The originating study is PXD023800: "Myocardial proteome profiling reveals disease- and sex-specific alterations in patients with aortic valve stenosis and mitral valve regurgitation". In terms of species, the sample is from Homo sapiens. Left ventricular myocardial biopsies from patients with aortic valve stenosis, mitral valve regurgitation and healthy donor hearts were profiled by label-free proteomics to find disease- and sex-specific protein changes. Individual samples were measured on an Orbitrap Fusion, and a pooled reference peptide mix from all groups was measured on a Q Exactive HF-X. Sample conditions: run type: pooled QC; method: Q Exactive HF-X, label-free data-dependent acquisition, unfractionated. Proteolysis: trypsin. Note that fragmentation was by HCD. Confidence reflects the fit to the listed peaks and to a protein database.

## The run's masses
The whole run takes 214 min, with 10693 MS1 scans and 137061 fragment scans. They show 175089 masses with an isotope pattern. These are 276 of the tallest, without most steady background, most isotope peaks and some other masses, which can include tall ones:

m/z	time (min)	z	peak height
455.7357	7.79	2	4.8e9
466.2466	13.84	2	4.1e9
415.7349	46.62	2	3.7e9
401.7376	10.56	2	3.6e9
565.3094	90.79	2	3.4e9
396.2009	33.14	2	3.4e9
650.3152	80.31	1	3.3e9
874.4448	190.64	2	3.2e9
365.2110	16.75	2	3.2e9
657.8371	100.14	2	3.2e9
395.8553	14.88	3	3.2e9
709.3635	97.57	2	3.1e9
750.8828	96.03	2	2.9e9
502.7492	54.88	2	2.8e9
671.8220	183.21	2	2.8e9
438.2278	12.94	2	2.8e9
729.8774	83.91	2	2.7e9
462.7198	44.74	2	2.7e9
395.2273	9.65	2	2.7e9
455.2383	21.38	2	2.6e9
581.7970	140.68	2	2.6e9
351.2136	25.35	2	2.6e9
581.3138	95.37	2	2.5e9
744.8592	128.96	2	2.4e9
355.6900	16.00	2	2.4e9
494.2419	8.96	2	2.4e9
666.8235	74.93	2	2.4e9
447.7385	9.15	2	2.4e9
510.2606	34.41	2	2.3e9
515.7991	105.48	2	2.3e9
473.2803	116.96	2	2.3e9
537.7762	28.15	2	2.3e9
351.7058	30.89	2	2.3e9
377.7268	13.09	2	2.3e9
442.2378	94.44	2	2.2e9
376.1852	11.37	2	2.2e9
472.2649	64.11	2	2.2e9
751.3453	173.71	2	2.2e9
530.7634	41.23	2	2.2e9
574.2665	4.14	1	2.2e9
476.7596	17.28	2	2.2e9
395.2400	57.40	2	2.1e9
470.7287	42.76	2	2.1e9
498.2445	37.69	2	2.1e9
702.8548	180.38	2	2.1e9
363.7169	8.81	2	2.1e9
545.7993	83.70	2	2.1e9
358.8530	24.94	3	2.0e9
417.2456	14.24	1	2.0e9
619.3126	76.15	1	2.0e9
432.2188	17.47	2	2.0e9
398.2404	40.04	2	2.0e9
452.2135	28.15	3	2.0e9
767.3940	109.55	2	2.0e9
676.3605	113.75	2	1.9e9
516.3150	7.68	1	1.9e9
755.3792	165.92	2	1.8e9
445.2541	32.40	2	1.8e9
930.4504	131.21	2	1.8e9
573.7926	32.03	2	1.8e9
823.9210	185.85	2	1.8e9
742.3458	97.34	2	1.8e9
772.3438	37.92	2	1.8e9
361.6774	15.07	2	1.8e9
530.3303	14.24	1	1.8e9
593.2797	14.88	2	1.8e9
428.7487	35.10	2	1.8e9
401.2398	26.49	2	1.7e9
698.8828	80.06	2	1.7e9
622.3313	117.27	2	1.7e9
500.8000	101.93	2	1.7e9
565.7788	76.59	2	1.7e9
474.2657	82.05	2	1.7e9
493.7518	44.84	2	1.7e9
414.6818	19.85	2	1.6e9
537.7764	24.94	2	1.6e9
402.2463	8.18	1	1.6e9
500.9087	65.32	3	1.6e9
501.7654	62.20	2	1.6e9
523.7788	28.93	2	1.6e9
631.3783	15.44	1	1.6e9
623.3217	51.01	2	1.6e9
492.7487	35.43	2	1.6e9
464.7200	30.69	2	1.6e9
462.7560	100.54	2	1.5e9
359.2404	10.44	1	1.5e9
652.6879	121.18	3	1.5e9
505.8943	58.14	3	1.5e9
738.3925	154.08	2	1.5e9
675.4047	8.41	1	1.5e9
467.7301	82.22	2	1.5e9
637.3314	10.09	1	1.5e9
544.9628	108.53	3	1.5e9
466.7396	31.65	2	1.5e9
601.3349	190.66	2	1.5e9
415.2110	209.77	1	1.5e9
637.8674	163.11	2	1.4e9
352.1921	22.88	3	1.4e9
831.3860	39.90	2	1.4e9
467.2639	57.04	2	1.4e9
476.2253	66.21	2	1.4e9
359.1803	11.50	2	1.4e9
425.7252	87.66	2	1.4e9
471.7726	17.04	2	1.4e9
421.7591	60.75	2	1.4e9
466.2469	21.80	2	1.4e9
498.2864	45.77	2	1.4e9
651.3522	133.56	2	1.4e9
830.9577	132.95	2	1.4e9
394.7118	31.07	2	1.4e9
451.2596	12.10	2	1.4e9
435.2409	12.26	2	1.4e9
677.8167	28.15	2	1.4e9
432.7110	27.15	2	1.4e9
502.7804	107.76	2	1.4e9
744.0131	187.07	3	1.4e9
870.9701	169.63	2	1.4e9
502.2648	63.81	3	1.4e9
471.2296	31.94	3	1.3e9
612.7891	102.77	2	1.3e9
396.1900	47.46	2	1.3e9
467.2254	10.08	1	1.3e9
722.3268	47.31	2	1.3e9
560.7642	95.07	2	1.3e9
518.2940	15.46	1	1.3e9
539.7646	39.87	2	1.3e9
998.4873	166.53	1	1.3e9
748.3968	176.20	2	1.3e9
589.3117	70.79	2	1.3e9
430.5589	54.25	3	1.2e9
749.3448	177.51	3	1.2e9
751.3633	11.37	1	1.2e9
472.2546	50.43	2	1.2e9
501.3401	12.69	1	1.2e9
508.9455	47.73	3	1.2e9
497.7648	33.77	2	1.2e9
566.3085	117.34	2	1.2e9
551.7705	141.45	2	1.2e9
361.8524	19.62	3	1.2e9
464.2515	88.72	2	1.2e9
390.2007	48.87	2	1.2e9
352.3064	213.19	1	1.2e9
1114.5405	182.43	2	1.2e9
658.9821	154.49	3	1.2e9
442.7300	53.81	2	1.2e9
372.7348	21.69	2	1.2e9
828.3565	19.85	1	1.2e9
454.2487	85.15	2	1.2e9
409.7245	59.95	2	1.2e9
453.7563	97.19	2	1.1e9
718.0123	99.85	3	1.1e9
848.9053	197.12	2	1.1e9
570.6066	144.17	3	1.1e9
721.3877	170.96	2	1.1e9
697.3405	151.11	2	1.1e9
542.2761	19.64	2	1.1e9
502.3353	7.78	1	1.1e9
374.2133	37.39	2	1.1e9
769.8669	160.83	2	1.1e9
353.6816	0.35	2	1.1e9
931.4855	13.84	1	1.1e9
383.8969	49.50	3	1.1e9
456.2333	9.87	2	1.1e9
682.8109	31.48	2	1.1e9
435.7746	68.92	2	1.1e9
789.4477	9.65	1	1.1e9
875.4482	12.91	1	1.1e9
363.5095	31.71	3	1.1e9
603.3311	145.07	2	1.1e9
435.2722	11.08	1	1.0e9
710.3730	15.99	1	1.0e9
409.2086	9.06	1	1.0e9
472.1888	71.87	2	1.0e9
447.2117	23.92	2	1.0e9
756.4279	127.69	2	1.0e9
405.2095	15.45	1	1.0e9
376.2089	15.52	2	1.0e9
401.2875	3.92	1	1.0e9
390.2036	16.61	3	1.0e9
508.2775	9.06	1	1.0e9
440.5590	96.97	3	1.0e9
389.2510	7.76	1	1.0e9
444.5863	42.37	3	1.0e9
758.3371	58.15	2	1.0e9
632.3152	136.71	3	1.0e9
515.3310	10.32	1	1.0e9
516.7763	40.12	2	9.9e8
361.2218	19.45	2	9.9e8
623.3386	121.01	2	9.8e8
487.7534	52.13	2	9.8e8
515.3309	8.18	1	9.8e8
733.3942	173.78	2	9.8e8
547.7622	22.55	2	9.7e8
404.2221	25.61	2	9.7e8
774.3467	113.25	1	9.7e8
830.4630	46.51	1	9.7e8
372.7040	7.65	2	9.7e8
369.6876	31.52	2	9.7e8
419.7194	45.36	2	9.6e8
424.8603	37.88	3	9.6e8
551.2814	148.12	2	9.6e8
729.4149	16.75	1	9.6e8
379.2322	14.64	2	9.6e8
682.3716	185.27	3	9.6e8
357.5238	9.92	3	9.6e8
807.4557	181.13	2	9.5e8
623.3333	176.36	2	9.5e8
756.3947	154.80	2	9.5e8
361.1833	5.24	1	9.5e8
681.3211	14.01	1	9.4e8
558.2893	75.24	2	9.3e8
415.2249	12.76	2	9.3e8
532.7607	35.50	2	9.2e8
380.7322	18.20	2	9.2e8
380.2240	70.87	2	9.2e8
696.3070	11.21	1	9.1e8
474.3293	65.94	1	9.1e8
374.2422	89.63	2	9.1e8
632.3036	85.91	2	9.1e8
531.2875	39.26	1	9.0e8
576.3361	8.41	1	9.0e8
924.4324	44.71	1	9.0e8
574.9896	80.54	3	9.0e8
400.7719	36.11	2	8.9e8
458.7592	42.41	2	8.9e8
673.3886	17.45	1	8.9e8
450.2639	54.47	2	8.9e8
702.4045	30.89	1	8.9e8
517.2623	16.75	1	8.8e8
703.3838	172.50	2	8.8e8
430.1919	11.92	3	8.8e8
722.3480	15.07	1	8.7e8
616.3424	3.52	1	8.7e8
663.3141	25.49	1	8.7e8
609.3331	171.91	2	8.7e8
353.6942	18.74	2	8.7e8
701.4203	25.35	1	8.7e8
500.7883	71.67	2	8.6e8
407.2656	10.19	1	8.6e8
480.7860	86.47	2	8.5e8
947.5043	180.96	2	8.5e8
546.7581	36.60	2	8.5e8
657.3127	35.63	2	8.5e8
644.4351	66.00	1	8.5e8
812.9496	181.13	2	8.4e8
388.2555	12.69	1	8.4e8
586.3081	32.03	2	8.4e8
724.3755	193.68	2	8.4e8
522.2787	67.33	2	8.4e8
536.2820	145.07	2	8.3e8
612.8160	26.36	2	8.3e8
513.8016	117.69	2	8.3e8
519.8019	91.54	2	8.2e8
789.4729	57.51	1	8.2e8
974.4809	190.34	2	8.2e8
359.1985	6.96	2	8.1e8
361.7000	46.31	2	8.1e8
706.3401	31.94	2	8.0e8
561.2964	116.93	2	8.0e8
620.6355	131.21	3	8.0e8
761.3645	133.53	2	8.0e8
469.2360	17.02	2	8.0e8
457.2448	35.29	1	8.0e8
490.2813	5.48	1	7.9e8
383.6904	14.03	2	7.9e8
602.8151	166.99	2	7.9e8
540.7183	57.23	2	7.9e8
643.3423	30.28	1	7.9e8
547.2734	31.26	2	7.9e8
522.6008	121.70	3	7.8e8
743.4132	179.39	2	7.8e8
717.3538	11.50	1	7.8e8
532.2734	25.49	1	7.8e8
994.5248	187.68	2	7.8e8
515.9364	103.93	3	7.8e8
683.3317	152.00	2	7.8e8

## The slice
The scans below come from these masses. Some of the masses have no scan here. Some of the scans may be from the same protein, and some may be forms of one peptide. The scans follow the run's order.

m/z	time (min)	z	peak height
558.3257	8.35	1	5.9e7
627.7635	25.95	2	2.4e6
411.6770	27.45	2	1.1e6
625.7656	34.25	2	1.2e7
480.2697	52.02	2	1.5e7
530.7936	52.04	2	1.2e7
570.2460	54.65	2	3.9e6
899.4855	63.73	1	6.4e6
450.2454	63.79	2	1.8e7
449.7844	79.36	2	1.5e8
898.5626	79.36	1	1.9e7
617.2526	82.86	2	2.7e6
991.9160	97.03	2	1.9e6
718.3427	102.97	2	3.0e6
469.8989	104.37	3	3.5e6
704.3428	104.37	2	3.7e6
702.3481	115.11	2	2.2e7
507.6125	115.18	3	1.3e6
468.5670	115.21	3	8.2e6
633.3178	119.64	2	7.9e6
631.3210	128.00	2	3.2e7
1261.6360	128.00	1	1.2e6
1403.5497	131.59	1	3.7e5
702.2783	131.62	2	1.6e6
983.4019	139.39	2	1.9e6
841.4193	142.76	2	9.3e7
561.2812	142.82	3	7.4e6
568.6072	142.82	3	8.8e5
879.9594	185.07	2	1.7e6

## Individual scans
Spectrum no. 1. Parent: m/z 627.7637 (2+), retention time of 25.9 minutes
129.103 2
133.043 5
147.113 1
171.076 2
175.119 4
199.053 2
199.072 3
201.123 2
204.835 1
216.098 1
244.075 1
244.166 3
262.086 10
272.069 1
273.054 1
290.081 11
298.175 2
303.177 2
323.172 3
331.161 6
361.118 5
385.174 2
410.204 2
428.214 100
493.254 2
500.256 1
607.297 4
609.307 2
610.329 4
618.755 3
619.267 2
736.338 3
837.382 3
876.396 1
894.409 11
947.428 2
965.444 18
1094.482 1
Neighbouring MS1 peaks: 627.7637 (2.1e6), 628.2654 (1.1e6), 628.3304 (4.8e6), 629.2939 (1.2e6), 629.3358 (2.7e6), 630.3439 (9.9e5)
What each peak is: a1 (133.043) | y1 (175.119) | a2 (262.086) | b2-H2O (272.069) | b2 (290.081) | y2 (303.177) | b3 (361.118) | y3 (493.254) | y4 (607.297) | precursor-H2O^2 (618.755) | y5 (736.338) | y6 (837.382) | y7-H2O (876.396) | y7 (894.409) | y8-H2O (947.428) | y8 (965.444) | y9 (1094.482)
Candidate: C[Carbamidomethyl]EAGTENW[Trp->Kynurenin]QR
Assignment confidence: probable, 90%

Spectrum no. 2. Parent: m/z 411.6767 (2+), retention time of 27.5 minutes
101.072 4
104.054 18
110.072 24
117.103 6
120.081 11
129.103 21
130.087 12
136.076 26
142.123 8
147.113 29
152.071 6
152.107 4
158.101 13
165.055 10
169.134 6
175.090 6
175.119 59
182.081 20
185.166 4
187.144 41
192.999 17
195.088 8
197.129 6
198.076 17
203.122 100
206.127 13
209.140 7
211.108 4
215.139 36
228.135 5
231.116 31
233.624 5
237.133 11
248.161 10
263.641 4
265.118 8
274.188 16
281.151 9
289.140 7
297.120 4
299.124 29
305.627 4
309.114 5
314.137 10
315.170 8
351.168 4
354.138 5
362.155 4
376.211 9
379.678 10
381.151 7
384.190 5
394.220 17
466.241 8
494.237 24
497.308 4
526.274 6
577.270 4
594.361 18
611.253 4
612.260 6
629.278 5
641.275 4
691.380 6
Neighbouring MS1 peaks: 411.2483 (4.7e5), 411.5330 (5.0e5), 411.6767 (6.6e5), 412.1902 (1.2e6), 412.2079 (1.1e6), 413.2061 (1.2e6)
What each peak is: immonium M (104.054) | immonium H (110.072) | immonium Y (136.076) | y1 (182.081) | b2 (195.088) | y2-CH4SO (265.118) | precursor-CH4SO^2 (379.678) | b4 (381.151) | a5 (466.241) | b5 (494.237) | b6-CH4SO (577.270) | b6 (641.275)
Candidate: GHEGIM[Oxidation]Y
Assignment confidence: possible, 45%

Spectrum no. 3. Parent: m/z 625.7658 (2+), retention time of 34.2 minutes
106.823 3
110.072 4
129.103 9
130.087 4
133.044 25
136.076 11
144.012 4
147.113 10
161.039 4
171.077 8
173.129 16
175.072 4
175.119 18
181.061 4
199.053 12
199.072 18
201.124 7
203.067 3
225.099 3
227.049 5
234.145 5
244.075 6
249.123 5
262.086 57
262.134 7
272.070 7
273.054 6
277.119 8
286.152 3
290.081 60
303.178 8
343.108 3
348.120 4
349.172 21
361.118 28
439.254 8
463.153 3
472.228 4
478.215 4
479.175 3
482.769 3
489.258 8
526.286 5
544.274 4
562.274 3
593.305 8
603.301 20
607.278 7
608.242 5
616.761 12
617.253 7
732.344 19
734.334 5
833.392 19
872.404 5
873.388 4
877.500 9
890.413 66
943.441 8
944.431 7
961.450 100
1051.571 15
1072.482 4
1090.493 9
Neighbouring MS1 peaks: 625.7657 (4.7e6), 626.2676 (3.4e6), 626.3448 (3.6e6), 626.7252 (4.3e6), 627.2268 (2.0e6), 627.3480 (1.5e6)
Against scan 1, the neutral mass is about 4.00 Da lighter. Shared peaks include scan 1's b2, b3, y1 and y2. Shifted by that mass: scan 1's y3 to 489.258, y4 to 603.301, y5 to 732.344, y6 to 833.392, y7 to 890.413.
What each peak is: a1 (133.044) | y1 (175.119) | a2 (262.086) | b2-H2O (272.070) | y2-NH3 (286.152) | b2 (290.081) | y2 (303.178) | b3-H2O (343.108) | b3 (361.118) | y3-NH3 (472.228) | y3 (489.258) | y4 (603.301) | precursor-H2O^2 (616.761) | precursor-NH3^2 (617.253) | y5 (732.344) | y6 (833.392) | y7-H2O (872.404) | y7-NH3 (873.388) | y7 (890.413) | y8-H2O (943.441) | y8-NH3 (944.431) | y8 (961.450) | y9-H2O (1072.482) | y9 (1090.493)
Candidate: C[Carbamidomethyl]EAGTENWQR
Assignment confidence: confident, 99%

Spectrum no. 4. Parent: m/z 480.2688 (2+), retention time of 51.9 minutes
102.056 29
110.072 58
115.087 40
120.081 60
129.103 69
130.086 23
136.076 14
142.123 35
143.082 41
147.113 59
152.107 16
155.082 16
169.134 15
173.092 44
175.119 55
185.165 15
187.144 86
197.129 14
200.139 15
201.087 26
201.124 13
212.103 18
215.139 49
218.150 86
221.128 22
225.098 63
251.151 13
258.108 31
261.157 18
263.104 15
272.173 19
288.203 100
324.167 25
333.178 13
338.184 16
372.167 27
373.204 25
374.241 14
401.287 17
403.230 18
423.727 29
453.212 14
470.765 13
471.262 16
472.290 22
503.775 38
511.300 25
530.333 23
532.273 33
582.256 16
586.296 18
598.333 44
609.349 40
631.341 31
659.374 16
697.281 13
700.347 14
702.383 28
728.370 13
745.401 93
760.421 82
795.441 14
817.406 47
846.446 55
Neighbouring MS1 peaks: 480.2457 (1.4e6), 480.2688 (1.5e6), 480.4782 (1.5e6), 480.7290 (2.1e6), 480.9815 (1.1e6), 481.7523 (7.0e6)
What each peak is: immonium H (110.072) | immonium F (120.081) | y1-H2O (129.103) | y1-NH3 (130.086) | y1 (147.113) | a2 (187.144) | b2-H2O (197.129) | b2 (215.139) | y2 (261.157) | SHL internal (338.184) | FSH internal (372.167) | y6^2 (373.204) | y3 (374.241) | y7^2 (423.727) | precursor-H2O^2 (471.262) | y4 (511.300) | b5 (586.296) | y5 (598.333) | y6-NH3 (728.370) | y6 (745.401) | y7 (846.446)
Candidate: LTFSHLNK
Assignment confidence: confident, 99%

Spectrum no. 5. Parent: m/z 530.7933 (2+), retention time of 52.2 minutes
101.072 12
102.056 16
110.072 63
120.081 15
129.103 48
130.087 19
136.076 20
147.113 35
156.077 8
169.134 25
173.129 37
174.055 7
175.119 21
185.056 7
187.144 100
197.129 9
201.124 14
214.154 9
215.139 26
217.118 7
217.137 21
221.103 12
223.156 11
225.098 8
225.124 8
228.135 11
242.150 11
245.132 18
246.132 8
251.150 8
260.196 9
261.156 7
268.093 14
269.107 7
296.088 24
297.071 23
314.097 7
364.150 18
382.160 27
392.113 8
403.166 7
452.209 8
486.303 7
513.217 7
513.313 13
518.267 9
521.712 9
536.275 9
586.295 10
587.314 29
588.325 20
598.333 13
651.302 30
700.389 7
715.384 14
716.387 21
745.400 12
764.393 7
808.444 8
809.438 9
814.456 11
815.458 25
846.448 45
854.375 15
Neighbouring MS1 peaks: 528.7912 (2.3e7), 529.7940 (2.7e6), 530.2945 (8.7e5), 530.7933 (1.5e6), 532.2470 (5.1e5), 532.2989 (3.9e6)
Relative to scan 4, the neutral mass is about 101.05 Da heavier. The two peak together, so the shorter may have broken off the longer in the ion source. The peaks in common include that scan's y1, y2, y5, y6 and y7.
What each peak is: immonium H (110.072) | immonium F (120.081) | y1-H2O (129.103) | y1-NH3 (130.087) | y1 (147.113) | a2 (187.144) | b2-H2O (197.129) | b2 (215.139) | y2 (261.156) | y5 (598.333) | y6 (745.400) | y7 (846.448)
Candidate: TLTFSHLNK
Assignment confidence: confident, 99%

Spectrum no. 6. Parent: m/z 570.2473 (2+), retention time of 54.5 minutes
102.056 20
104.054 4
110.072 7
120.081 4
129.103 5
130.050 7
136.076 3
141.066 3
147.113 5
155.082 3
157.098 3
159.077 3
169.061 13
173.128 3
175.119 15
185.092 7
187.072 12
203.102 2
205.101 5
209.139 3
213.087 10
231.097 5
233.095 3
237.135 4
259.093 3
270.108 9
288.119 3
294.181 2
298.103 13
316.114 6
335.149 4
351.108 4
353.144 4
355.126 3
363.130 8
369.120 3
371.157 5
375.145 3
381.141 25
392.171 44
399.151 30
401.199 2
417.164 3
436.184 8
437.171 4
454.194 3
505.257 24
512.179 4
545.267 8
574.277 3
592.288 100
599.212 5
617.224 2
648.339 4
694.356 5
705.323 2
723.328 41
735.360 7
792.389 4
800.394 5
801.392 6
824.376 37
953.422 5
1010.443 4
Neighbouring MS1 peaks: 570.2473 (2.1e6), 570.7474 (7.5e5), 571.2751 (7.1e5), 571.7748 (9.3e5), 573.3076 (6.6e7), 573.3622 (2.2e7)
What each peak is: a1 (102.056) | immonium M (104.054) | a2 (159.077) | b2-H2O (169.061) | y1 (175.119) | b2 (187.072) | ET-CO internal (203.102) | TM-CO internal (205.101) | ET-H2O internal (213.087) | ET internal (231.097) | TM internal (233.095) | a3 (288.119) | b3-H2O (298.103) | b3 (316.114) | y2 (335.149) | y3-NH3 (375.145) | y3 (392.171) | b4-H2O (399.151) | b4 (417.164) | y4 (505.257) | y5-H2O (574.277) | y5 (592.288) | b6-H2O (617.224) | y6-H2O (705.323) | y6 (723.328) | y7 (824.376) | y8 (953.422) | y9 (1010.443)
Candidate: EGETMSLGC[Carbamidomethyl]R
Assignment confidence: confident, 99%

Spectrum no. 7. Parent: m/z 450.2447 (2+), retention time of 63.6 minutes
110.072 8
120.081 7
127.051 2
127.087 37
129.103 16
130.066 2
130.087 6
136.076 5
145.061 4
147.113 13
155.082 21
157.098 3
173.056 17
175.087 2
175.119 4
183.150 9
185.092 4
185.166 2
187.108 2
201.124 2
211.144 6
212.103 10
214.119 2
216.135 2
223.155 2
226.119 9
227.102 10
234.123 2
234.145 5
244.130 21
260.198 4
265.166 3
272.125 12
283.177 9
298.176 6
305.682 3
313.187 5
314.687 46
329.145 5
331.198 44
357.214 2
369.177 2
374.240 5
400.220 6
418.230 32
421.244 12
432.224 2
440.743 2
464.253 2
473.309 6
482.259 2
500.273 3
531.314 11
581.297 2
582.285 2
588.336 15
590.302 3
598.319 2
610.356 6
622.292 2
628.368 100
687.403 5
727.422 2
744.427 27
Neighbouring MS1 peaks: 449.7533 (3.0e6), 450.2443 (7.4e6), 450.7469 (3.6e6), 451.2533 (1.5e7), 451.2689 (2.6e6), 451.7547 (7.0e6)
What each peak is: y1-H2O (129.103) | y1-NH3 (130.087) | a2 (145.061) | y1 (147.113) | GV internal (157.098) | b2 (173.056) | PL-CO internal (183.150) | SP internal (185.092) | LS internal (201.124) | PL internal (211.144) | y2-H2O (216.135) | y2 (234.145) | a3 (244.130) | b3 (272.125) | PLS internal (298.176) | y6-H2O^2 (305.682) | y3-H2O (313.187) | y6^2 (314.687) | y3 (331.198) | b4 (369.177) | y4-H2O (400.220) | y4 (418.230) | b5-H2O (464.253) | b5 (482.259) | y5 (531.314) | y6-H2O (610.356) | y6 (628.368)
Candidate: N[Deamidated]GVPLSPSK
Assignment confidence: confident, 99%

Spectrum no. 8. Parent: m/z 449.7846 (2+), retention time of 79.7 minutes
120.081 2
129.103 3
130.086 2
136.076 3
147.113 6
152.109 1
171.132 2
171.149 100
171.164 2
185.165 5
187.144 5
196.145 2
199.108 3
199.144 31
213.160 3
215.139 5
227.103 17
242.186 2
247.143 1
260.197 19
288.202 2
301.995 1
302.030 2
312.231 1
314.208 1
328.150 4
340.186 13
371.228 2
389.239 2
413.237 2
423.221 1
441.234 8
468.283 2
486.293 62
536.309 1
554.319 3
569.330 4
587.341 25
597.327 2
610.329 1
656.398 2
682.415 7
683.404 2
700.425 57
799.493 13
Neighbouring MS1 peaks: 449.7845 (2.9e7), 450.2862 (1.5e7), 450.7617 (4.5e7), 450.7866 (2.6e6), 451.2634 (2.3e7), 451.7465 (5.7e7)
What each peak is: y1-H2O (129.103) | y1-NH3 (130.086) | y1 (147.113) | a2 (171.149) | VI-CO internal (185.165) | IT-CO internal (187.144) | TP internal (199.108) | b2 (199.144) | VI internal (213.160) | IT internal (215.139) | PE internal (227.103) | y2-H2O (242.186) | y2 (260.197) | b3 (312.231) | VIT internal (314.208) | TPE internal (328.150) | PEI internal (340.186) | y3-H2O (371.228) | y3 (389.239) | ITPE internal (441.234) | y4-H2O (468.283) | y4 (486.293) | y5-H2O (569.330) | y5 (587.341) | y6-H2O (682.415) | y6-NH3 (683.404) | y6 (700.425) | y7 (799.493)
Candidate: VVITPEIK
Assignment confidence: confident, 99%

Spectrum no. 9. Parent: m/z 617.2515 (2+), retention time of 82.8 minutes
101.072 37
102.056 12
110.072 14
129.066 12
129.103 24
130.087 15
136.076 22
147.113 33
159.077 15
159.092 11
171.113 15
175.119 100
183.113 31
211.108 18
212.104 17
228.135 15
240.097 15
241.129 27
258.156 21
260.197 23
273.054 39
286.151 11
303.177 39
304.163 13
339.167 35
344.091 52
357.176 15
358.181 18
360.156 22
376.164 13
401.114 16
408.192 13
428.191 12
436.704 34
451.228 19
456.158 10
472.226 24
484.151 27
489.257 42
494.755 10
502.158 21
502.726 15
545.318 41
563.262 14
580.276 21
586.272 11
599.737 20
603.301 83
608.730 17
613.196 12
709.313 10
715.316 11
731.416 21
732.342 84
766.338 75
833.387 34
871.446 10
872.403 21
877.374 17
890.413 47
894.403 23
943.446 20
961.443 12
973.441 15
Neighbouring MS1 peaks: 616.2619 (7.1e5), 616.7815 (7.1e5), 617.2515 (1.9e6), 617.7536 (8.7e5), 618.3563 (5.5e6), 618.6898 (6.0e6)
Relative to scan 3, this peptide measures about 17.03 Da lighter. The peaks in common include that scan's y1, y2, y3, y4, y5, y6, y7 and y8. Moved by the same mass: scan 3's b2 to 273.054, b3 to 344.091.
What each peak is: immonium Q (101.072) | immonium E (102.056) | AG internal (129.066) | GT internal (159.077) | immonium W (159.092) | y1 (175.119) | b2 (273.054) | y2-NH3 (286.151) | y2 (303.177) | b3 (344.091) | b4 (401.114) | y6-H2O^2 (408.192) | y7-H2O^2 (436.704) | y3-NH3 (472.226) | b5-H2O (484.151) | y3 (489.257) | b5 (502.158) | y4-NH3 (586.272) | y4 (603.301) | b6-H2O (613.196) | y5-NH3 (715.316) | y5 (732.342) | y6 (833.387) | y7-H2O (872.403) | y7 (890.413) | y8-H2O (943.446) | y8 (961.443)
Candidate: C[Pyro-carbamidomethyl]EAGTENWQR
Assignment confidence: likely, 75%

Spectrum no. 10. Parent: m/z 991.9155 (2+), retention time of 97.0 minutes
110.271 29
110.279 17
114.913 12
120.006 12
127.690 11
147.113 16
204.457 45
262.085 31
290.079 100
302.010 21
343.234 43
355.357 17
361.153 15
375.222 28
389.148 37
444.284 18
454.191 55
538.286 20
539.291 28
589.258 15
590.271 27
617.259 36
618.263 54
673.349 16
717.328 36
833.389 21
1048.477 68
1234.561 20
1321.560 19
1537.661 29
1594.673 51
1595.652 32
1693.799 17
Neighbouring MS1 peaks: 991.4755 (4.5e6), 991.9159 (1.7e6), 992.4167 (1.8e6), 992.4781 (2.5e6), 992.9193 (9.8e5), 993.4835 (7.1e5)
What each peak is: y1 (147.113) | a2 (262.085) | b2 (290.079) | y3 (343.234) | a3 (361.153) | b3 (389.148) | y4 (444.284) | y6 (673.349) | y7 (833.389) | y9 (1048.477) | y10 (1234.561) | y11 (1321.560) | y13 (1537.661) | y14 (1594.673)
Candidate: C[Carbamidomethyl]EVGTDSWSQC[Carbamidomethyl]NDTPVK
Assignment confidence: confident, 99%

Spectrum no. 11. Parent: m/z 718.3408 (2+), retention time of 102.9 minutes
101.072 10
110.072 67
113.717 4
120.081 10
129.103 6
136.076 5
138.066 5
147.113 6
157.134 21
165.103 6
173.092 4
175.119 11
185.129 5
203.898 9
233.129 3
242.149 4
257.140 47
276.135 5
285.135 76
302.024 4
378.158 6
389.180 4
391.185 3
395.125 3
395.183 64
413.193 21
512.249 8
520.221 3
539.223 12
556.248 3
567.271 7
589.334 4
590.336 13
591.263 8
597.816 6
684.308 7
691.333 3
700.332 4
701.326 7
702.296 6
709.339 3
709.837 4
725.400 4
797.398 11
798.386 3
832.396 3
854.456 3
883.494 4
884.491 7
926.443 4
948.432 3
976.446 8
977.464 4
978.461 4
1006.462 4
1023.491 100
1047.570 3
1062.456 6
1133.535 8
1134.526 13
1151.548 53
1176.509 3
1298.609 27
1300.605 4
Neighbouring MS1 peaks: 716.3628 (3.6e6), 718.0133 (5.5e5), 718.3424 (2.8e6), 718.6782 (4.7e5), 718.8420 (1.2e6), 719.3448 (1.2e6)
What each peak is: immonium Q (101.072) | immonium H (110.072) | immonium F (120.081) | immonium Y (136.076) | y1 (175.119) | IQ internal (242.149) | a2 (257.140) | FQ internal (276.135) | b2 (285.135) | b3-H2O (395.183) | b3 (413.193) | y7^2 (512.249) | y3-NH3 (539.223) | y3 (556.248) | y8-H2O^2 (567.271) | y4 (684.308) | precursor-H2O^2 (709.339) | precursor-H2O^2+i (709.837) | y5 (797.398) | y6 (926.443) | y7-NH3 (1006.462) | y7 (1023.491) | y8-H2O (1133.535) | y8-NH3 (1134.526) | y8 (1151.548) | y9 (1298.609)
Candidate: HFQPEIQW[Dioxidation]YR
Assignment confidence: probable, 90%

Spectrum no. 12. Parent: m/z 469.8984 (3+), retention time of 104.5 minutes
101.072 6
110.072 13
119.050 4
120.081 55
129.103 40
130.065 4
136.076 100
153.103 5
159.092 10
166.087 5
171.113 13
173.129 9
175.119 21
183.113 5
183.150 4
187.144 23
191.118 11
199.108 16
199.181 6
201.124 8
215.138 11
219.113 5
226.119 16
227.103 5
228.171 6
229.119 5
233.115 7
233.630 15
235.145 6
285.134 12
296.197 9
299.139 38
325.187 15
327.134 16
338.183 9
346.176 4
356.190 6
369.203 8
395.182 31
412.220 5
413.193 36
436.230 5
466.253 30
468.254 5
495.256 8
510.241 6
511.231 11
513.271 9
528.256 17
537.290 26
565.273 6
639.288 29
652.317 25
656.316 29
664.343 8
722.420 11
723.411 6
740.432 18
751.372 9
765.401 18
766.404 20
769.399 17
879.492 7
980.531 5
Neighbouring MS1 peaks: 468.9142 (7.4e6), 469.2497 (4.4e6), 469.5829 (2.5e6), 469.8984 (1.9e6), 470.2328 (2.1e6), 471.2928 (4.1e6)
Compared with scan 11, the neutral mass is about 27.99 Da lighter. Shared peaks include scan 11's b2, b3 and y1. Shifted by that mass: scan 11's y3 to 528.256, y4 to 656.316, y5 to 769.399.
What each peak is: immonium Q (101.072) | immonium H (110.072) | immonium F (120.081) | immonium Y (136.076) | immonium W (159.092) | y1 (175.119) | PE-CO internal (199.108) | QP internal (226.119) | PE internal (227.103) | b2 (285.134) | y2 (338.183) | b3-H2O (395.182) | b3 (413.193) | b4 (510.241) | y3-NH3 (511.231) | y3 (528.256) | b5 (639.288) | y4 (656.316) | y5 (769.399)
Candidate: HFQPEIQW[Trp->Kynurenin]YR
Assignment confidence: probable, 90%

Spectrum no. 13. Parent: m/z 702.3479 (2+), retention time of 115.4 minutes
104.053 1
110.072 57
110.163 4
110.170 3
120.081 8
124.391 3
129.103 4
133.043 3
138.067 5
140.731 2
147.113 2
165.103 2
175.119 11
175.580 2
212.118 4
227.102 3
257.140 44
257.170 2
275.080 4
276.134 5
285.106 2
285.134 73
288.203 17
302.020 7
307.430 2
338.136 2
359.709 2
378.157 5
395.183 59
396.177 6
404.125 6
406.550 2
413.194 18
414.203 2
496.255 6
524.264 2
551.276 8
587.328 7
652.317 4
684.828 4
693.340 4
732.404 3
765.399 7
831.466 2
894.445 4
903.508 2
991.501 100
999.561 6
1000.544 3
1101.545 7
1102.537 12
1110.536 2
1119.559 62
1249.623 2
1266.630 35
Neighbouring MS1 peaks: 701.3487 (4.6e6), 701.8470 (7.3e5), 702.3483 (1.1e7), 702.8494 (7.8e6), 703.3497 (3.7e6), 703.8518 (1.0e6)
Compared with scan 12, the neutral mass is about 3.99 Da lighter. The peaks in common include scan 12's b2, b3 and y1. Moved by the same mass: that scan's y3 to 524.264, y4 to 652.317, y5 to 765.399.
What each peak is: immonium H (110.072) | immonium F (120.081) | y1 (175.119) | PE internal (227.102) | a2 (257.140) | FQ internal (276.134) | b2 (285.134) | b3-H2O (395.183) | b3 (413.194) | y7^2 (496.255) | y3 (524.264) | y8-H2O^2 (551.276) | y4 (652.317) | precursor-H2O^2 (693.340) | y5 (765.399) | y6 (894.445) | y7 (991.501) | y8-H2O (1101.545) | y8-NH3 (1102.537) | y8 (1119.559) | y9 (1266.630)
Candidate: HFQPEIQWYR
Assignment confidence: confident, 99%

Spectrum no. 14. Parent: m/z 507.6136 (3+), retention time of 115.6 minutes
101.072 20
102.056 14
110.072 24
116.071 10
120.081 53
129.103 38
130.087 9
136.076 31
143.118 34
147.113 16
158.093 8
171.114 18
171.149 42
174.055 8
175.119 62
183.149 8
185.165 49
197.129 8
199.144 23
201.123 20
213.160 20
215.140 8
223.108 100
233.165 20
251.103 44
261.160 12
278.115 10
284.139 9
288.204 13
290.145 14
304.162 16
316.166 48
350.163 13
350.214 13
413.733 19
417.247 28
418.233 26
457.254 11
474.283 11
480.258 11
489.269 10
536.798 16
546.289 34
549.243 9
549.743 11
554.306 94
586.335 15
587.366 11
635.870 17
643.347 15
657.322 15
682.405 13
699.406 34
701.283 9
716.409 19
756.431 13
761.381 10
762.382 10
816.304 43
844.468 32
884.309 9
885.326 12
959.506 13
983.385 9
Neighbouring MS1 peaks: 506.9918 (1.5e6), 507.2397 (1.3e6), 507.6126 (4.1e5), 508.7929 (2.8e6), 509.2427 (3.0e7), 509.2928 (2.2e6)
What each peak is: immonium Q (101.072) | immonium Y (136.076) | y1-NH3 (158.093) | y1 (175.119) | a2 (223.108) | b2 (251.103) | y4 (457.254) | y8^2 (480.258) | y9^2 (536.798) | y5 (554.306) | y10^2 (586.335) | y11^2 (635.870) | y6 (682.405) | y8 (959.506)
Candidate: SYVVLSW[Trp->Kynurenin]KPPGQR
Assignment confidence: probable, 90%

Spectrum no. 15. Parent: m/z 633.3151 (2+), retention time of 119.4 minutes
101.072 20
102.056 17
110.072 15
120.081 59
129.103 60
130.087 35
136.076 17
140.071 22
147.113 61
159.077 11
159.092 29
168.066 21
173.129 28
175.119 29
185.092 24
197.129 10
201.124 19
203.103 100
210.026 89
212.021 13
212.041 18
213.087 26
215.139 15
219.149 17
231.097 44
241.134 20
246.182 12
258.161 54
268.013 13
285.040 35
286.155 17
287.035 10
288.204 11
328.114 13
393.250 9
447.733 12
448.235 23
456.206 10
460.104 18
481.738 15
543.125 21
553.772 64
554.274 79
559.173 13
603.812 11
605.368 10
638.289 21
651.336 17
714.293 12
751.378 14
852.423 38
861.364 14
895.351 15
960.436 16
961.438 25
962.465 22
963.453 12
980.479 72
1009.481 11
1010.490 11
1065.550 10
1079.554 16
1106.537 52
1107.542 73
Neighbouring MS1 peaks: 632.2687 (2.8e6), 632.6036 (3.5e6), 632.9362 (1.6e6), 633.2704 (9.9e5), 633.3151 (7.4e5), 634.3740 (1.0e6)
What each peak is: immonium Q (101.072) | immonium E (102.056) | immonium W (159.092) | y1 (175.119) | a2 (258.161) | b2 (286.155) | y8-H2O^2 (481.738) | y5 (638.289) | y6 (751.378) | y7 (852.423) | b8 (962.465) | y8-NH3 (963.453) | y8 (980.479) | y9 (1079.554)
Candidate: WVQTLW[Trp->Kynurenin]SGER
Assignment confidence: likely, 75%

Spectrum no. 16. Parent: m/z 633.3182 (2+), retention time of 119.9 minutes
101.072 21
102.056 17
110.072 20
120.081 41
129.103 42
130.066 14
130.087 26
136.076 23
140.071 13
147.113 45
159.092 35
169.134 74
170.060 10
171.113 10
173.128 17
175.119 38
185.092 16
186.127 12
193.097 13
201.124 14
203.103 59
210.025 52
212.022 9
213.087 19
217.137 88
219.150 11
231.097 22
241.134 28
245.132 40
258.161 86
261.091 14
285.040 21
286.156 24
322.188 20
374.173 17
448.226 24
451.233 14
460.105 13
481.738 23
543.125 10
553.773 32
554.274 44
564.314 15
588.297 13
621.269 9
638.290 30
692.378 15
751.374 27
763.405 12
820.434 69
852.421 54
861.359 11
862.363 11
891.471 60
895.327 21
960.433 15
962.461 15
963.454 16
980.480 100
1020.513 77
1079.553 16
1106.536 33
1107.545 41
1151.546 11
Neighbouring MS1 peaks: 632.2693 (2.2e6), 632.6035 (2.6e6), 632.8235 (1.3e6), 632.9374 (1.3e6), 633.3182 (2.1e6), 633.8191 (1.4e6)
What each peak is: immonium Q (101.072) | immonium E (102.056) | immonium W (159.092) | y1 (175.119) | a2 (258.161) | b2 (286.156) | y8-H2O^2 (481.738) | y5-NH3 (621.269) | y5 (638.290) | y6 (751.374) | y7 (852.421) | y8-NH3 (963.454) | y8 (980.480) | y9 (1079.553)
Candidate: WVQTLW[Trp->Kynurenin]SGER
Assignment confidence: likely, 80%
Probable second peptide in the scan: LMEAGAQIEFR (2+, m/z 632.82): b2 (245.132) | y2 (322.188) | b3 (374.173) | y3 (451.233) | y4 (564.314) | y5 (692.378) | y7 (820.434) | y8 (891.471) | y9 (1020.513) | y10 (1151.546)

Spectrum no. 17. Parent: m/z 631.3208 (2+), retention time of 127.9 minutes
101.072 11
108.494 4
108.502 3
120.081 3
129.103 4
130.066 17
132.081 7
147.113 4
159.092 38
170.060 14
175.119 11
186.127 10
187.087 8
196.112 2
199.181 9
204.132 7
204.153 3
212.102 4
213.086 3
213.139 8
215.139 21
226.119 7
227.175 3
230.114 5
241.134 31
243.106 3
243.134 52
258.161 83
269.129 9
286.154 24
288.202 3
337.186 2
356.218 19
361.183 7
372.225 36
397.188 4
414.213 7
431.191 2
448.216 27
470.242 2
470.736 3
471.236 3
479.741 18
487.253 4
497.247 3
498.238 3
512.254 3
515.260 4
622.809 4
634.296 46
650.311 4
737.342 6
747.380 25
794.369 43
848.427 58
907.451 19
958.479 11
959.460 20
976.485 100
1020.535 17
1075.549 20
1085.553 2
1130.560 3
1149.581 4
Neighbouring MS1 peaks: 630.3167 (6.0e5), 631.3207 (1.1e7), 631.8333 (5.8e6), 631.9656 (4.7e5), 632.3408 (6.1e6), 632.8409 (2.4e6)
What each peak is: immonium Q (101.072) | immonium W (159.092) | y1 (175.119) | QT-H2O internal (212.102) | TL internal (215.139) | QT internal (230.114) | a2 (258.161) | b2 (286.154) | y3 (361.183) | b3-NH3 (397.188) | b3 (414.213) | y4-NH3 (431.191) | y4 (448.216) | y8-H2O^2 (479.741) | b4-H2O (497.247) | b4-NH3 (498.238) | b4 (515.260) | precursor-NH3^2 (622.809) | y5 (634.296) | y6 (747.380) | y7 (848.427) | b8 (958.479) | y8-NH3 (959.460) | y8 (976.485) | y9 (1075.549)
Candidate: WVQTLWSGER
Assignment confidence: confident, 99%
Probable second peptide in the scan: IELLGSYDPQK (2+, m/z 631.84): y1 (147.113) | b2 (243.134) | b3 (356.218) | y3 (372.225) | y4 (487.253) | y5 (650.311) | y6 (737.342) | y7 (794.369) | y8 (907.451) | y9 (1020.535) | y10 (1149.581)

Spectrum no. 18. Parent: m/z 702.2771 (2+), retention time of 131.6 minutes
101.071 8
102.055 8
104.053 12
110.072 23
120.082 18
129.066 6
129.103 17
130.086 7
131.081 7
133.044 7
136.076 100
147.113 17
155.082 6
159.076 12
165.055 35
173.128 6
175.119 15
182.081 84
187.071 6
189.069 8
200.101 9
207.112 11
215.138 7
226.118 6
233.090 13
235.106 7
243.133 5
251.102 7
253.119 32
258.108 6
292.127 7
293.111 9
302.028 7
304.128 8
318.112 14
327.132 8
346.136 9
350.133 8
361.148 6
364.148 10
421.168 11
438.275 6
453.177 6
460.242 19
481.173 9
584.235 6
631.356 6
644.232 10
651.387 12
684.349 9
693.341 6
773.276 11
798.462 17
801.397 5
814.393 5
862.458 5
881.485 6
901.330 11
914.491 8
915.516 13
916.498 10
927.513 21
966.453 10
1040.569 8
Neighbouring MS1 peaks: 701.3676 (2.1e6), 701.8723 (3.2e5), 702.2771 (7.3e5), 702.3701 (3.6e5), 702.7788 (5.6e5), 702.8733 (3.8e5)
What each peak is: immonium Q (101.071) | immonium E (102.055) | immonium M (104.053) | immonium Y (136.076) | y1 (182.081) | b2 (189.069) | y2-H2O (235.106) | y2 (253.119) | b3 (318.112) | GEY internal (350.133) | YEQ internal (421.168) | a4 (453.177) | b4 (481.173) | YYEQ internal (584.235) | b5 (644.232) | b6 (773.276) | b7 (901.330)
Candidate: MGEYYEQYSAY
Assignment confidence: confident, 99%

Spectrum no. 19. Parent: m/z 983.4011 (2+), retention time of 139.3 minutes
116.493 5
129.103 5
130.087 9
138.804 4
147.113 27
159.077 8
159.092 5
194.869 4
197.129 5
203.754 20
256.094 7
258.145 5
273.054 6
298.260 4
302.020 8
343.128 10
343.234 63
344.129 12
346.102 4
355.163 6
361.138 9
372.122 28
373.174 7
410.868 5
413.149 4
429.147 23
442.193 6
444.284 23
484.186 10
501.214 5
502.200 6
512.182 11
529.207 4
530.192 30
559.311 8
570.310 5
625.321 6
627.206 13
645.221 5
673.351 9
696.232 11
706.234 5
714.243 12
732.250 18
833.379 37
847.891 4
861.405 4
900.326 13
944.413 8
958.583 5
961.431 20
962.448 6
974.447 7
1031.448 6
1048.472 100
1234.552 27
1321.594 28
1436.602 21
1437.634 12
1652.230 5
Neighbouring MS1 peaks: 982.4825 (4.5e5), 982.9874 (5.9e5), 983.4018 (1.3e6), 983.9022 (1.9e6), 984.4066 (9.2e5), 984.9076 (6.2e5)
Relative to scan 10, the neutral mass is about 17.03 Da lighter. The peaks in common include that scan's y1, y3, y4, y6, y7, y9 and y10. Moved by the same mass: scan 10's b2 to 273.054, b3 to 372.122.
What each peak is: y1-H2O (129.103) | y1-NH3 (130.087) | y1 (147.113) | GT internal (159.077) | immonium W (159.092) | PV internal (197.129) | VGT internal (258.145) | b2 (273.054) | y3 (343.234) | a3 (344.129) | GTDS internal (361.138) | b3 (372.122) | VGTD internal (373.174) | b4 (429.147) | y4 (444.284) | a5 (502.200) | b5-H2O (512.182) | b5 (530.192) | y5 (559.311) | b6-H2O (627.206) | b6 (645.221) | y6 (673.351) | b7-H2O (714.243) | b7 (732.250) | y7 (833.379) | b8-H2O (900.326) | y8-NH3 (944.413) | y9-NH3 (1031.448) | y9 (1048.472) | y10 (1234.552) | y11 (1321.594) | y12 (1436.602)
Candidate: C[Pyro-carbamidomethyl]EVGTDSWSQC[Carbamidomethyl]NDTPVK
Assignment confidence: likely, 75%

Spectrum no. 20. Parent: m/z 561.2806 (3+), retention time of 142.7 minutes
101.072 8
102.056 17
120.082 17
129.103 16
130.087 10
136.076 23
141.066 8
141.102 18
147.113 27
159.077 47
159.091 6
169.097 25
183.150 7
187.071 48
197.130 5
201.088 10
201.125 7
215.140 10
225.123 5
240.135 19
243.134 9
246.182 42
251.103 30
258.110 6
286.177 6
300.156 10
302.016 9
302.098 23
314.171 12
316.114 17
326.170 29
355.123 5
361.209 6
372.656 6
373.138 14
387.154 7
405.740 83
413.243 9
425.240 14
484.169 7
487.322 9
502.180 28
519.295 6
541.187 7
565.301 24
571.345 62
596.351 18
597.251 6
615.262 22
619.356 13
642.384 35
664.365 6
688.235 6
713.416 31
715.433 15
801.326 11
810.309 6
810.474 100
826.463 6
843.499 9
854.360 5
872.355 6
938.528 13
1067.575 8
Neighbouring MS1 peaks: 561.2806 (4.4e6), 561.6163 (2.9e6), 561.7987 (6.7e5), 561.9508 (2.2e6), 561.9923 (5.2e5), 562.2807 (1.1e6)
What each peak is: immonium E (102.056) | y1-H2O (129.103) | y1-NH3 (130.087) | AP-CO internal (141.102) | y1 (147.113) | a2 (159.077) | AP internal (169.097) | b2 (187.071) | AE internal (201.088) | EI-CO internal (215.140) | EI-H2O internal (225.123) | APA internal (240.135) | EI internal (243.134) | y2 (246.182) | ADA internal (258.110) | y5^2 (286.177) | IEG internal (300.156) | b3 (302.098) | AEI internal (314.171) | DAE internal (316.114) | PLD internal (326.170) | b4-H2O (355.123) | y3 (361.209) | b4 (373.138) | ADAE internal (387.154) | y8^2 (405.740) | PLDV internal (425.240) | b5-H2O (484.169) | b5 (502.180) | PAAPLD internal (565.301) | y5 (571.345) | b6-H2O (597.251) | b6 (615.262) | y6 (642.384) | y7 (713.416) | b8 (801.326) | y8 (810.474) | b9-H2O (854.360) | b9 (872.355) | y10 (938.528) | y11 (1067.575)
Candidate: DADAEIEGAPAAPLDVK
Assignment confidence: confident, 99%

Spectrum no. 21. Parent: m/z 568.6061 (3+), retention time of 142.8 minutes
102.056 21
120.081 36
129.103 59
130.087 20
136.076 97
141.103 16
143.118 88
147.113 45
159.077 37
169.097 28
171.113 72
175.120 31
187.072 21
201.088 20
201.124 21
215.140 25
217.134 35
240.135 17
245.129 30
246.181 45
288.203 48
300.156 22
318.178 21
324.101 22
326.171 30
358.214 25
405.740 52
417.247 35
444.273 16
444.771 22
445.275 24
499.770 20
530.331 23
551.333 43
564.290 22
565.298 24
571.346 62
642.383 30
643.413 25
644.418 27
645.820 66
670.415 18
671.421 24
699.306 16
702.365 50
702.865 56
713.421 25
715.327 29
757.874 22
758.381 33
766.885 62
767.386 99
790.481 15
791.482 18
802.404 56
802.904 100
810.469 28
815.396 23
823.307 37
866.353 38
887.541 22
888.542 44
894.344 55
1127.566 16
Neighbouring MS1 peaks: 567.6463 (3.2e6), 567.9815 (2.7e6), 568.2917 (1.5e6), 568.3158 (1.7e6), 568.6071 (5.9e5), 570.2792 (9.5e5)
Against scan 20, the neutral mass is about 21.98 Da heavier. Recurring here: that scan's b2, y1, y2, y5, y6, y7, y8 and y8^2. Moved by the same mass: that scan's b8 to 823.307, b9 to 894.344.
What each peak is: immonium E (102.056) | y1-H2O (129.103) | y1-NH3 (130.087) | y1 (147.113) | a2 (159.077) | b2 (187.072) | y2 (246.181) | y8^2 (405.740) | y5 (571.346) | y6 (642.383) | y7 (713.421) | y8 (810.469) | b8 (823.307) | a9 (866.353) | b9 (894.344)
Candidate: DADAEIEGAPAAPLDVK, carrying a sodium ion in place of a proton (+21.982 Da) at an undetermined site
Assignment confidence: probable, 90%

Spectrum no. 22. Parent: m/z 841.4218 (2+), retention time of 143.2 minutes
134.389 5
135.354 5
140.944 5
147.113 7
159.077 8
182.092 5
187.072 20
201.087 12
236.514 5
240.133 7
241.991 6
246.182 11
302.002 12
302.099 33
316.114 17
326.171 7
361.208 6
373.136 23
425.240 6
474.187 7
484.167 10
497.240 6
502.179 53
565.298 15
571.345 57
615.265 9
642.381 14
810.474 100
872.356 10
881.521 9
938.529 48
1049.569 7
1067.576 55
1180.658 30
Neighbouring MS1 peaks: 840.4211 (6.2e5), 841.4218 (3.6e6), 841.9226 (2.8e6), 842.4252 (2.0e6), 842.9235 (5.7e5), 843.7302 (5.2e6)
The same neutral mass as scan 20, at another charge and at about the same time. The peaks in common include scan 20's y1, y2, y3, y5, y6, y8, y10 and y11.
What each peak is: y1 (147.113) | a2 (159.077) | b2 (187.072) | AE internal (201.087) | APA internal (240.133) | y2 (246.182) | b3 (302.099) | DAE internal (316.114) | PLD internal (326.171) | y3 (361.208) | b4 (373.136) | PLDV internal (425.240) | a5 (474.187) | b5-H2O (484.167) | b5 (502.179) | PAAPLD internal (565.298) | y5 (571.345) | b6 (615.265) | y6 (642.381) | y8 (810.474) | b9 (872.356) | y10 (938.529) | y11-H2O (1049.569) | y11 (1067.576) | y12 (1180.658)
Candidate: DADAEIEGAPAAPLDVK
Assignment confidence: confident, 99%

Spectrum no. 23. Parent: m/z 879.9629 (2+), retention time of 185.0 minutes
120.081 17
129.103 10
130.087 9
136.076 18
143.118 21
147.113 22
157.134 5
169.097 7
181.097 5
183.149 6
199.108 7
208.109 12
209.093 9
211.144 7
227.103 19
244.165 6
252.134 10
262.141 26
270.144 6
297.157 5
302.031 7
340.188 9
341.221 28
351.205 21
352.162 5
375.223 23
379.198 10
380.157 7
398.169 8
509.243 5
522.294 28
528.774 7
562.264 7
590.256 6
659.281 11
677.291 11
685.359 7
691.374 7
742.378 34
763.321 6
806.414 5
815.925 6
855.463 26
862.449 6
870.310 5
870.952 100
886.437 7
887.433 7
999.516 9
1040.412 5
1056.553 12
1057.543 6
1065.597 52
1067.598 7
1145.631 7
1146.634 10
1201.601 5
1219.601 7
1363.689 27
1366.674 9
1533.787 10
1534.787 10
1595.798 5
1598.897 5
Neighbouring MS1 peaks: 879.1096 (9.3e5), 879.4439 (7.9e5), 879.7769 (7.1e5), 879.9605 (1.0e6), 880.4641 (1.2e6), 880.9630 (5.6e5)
What each peak is: immonium F (120.081) | y1-H2O (129.103) | y1-NH3 (130.087) | immonium Y (136.076) | y1 (147.113) | PA internal (169.097) | PI-CO internal (183.149) | b2-H2O (208.109) | b2-NH3 (209.093) | PI internal (211.144) | y2 (262.141) | b3 (297.157) | y3 (375.223) | b4-NH3 (379.198) | y4 (522.294) | b7-NH3 (590.256) | b8-NH3 (677.291) | y5 (685.359) | y6 (742.378) | y16^2 (815.925) | y7 (855.463) | precursor-H2O^2 (870.952) | b10-H2O (886.437) | b10-NH3 (887.433) | b12-H2O (1056.553) | b12-NH3 (1057.543) | y9 (1065.597) | b13-H2O (1219.601) | y13 (1363.689) | b14-H2O (1366.674) | y15 (1533.787) | y15+i (1534.787)
Candidate: QPAVD[Dehydrated]GGSPILGYFIDK
Assignment confidence: likely, 80%

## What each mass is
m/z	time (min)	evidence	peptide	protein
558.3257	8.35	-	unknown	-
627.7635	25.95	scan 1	C[Carbamidomethyl]EAGTENW[Trp->Kynurenin]QR	MYOM1
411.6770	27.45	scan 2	GHEGIM[Oxidation]Y (only a guess)	MYOM1, if the peptide is right
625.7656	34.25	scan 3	C[Carbamidomethyl]EAGTENWQR	MYOM1
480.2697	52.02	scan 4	LTFSHLNK	MYOM1
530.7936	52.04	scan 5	TLTFSHLNK	MYOM1
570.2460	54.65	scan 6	EGETMSLGC[Carbamidomethyl]R	MYOM1
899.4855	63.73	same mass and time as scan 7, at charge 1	N[Deamidated]GVPLSPSK	MYOM1
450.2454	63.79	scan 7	N[Deamidated]GVPLSPSK	MYOM1
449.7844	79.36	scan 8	VVITPEIK	MYOM1
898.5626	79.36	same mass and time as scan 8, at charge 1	VVITPEIK	MYOM1
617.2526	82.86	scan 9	C[Pyro-carbamidomethyl]EAGTENWQR (uncertain)	MYOM1, if the peptide is right
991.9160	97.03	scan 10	C[Carbamidomethyl]EVGTDSWSQC[Carbamidomethyl]NDTPVK	MYOM1
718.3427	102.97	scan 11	HFQPEIQW[Dioxidation]YR	MYOM1
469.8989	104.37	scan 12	HFQPEIQW[Trp->Kynurenin]YR	MYOM1
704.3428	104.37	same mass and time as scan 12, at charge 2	HFQPEIQW[Trp->Kynurenin]YR	MYOM1
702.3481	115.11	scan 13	HFQPEIQWYR	MYOM1
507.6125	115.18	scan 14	SYVVLSW[Trp->Kynurenin]KPPGQR	MYOM1
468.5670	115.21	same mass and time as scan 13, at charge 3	HFQPEIQWYR	MYOM1
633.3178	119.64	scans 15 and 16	WVQTLW[Trp->Kynurenin]SGER (uncertain)	MYOM1, if the peptide is right
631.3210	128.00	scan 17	WVQTLWSGER	MYOM1
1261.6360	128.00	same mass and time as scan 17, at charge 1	WVQTLWSGER	MYOM1
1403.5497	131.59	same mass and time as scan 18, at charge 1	MGEYYEQYSAY	MYOM1
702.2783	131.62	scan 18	MGEYYEQYSAY	MYOM1
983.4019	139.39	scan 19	C[Pyro-carbamidomethyl]EVGTDSWSQC[Carbamidomethyl]NDTPVK (uncertain)	MYOM1, if the peptide is right
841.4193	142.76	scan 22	DADAEIEGAPAAPLDVK	MYOM1
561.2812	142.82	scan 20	DADAEIEGAPAAPLDVK	MYOM1
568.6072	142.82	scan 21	DADAEIEGAPAAPLDVK + a sodium ion in place of a proton (+21.982 Da) (site open)	MYOM1
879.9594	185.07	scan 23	QPAVD[Dehydrated]GGSPILGYFIDK (uncertain)	MYOM1, if the peptide is right

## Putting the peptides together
- Scans 1, 3, 4, 5, 6, 7, 8, 10, 11, 12, 13, 14, 17, 18, 20, 21 and 22: 12 peptides of Myomesin-1 (MYOM1, P52179). These scans cover residues 418-464, 466-474, 486-496, 501-517, 549-565, 652-664 and 676-685 of its 1685 residues. Scans 2, 9, 15, 16, 19 and 23 may belong here too.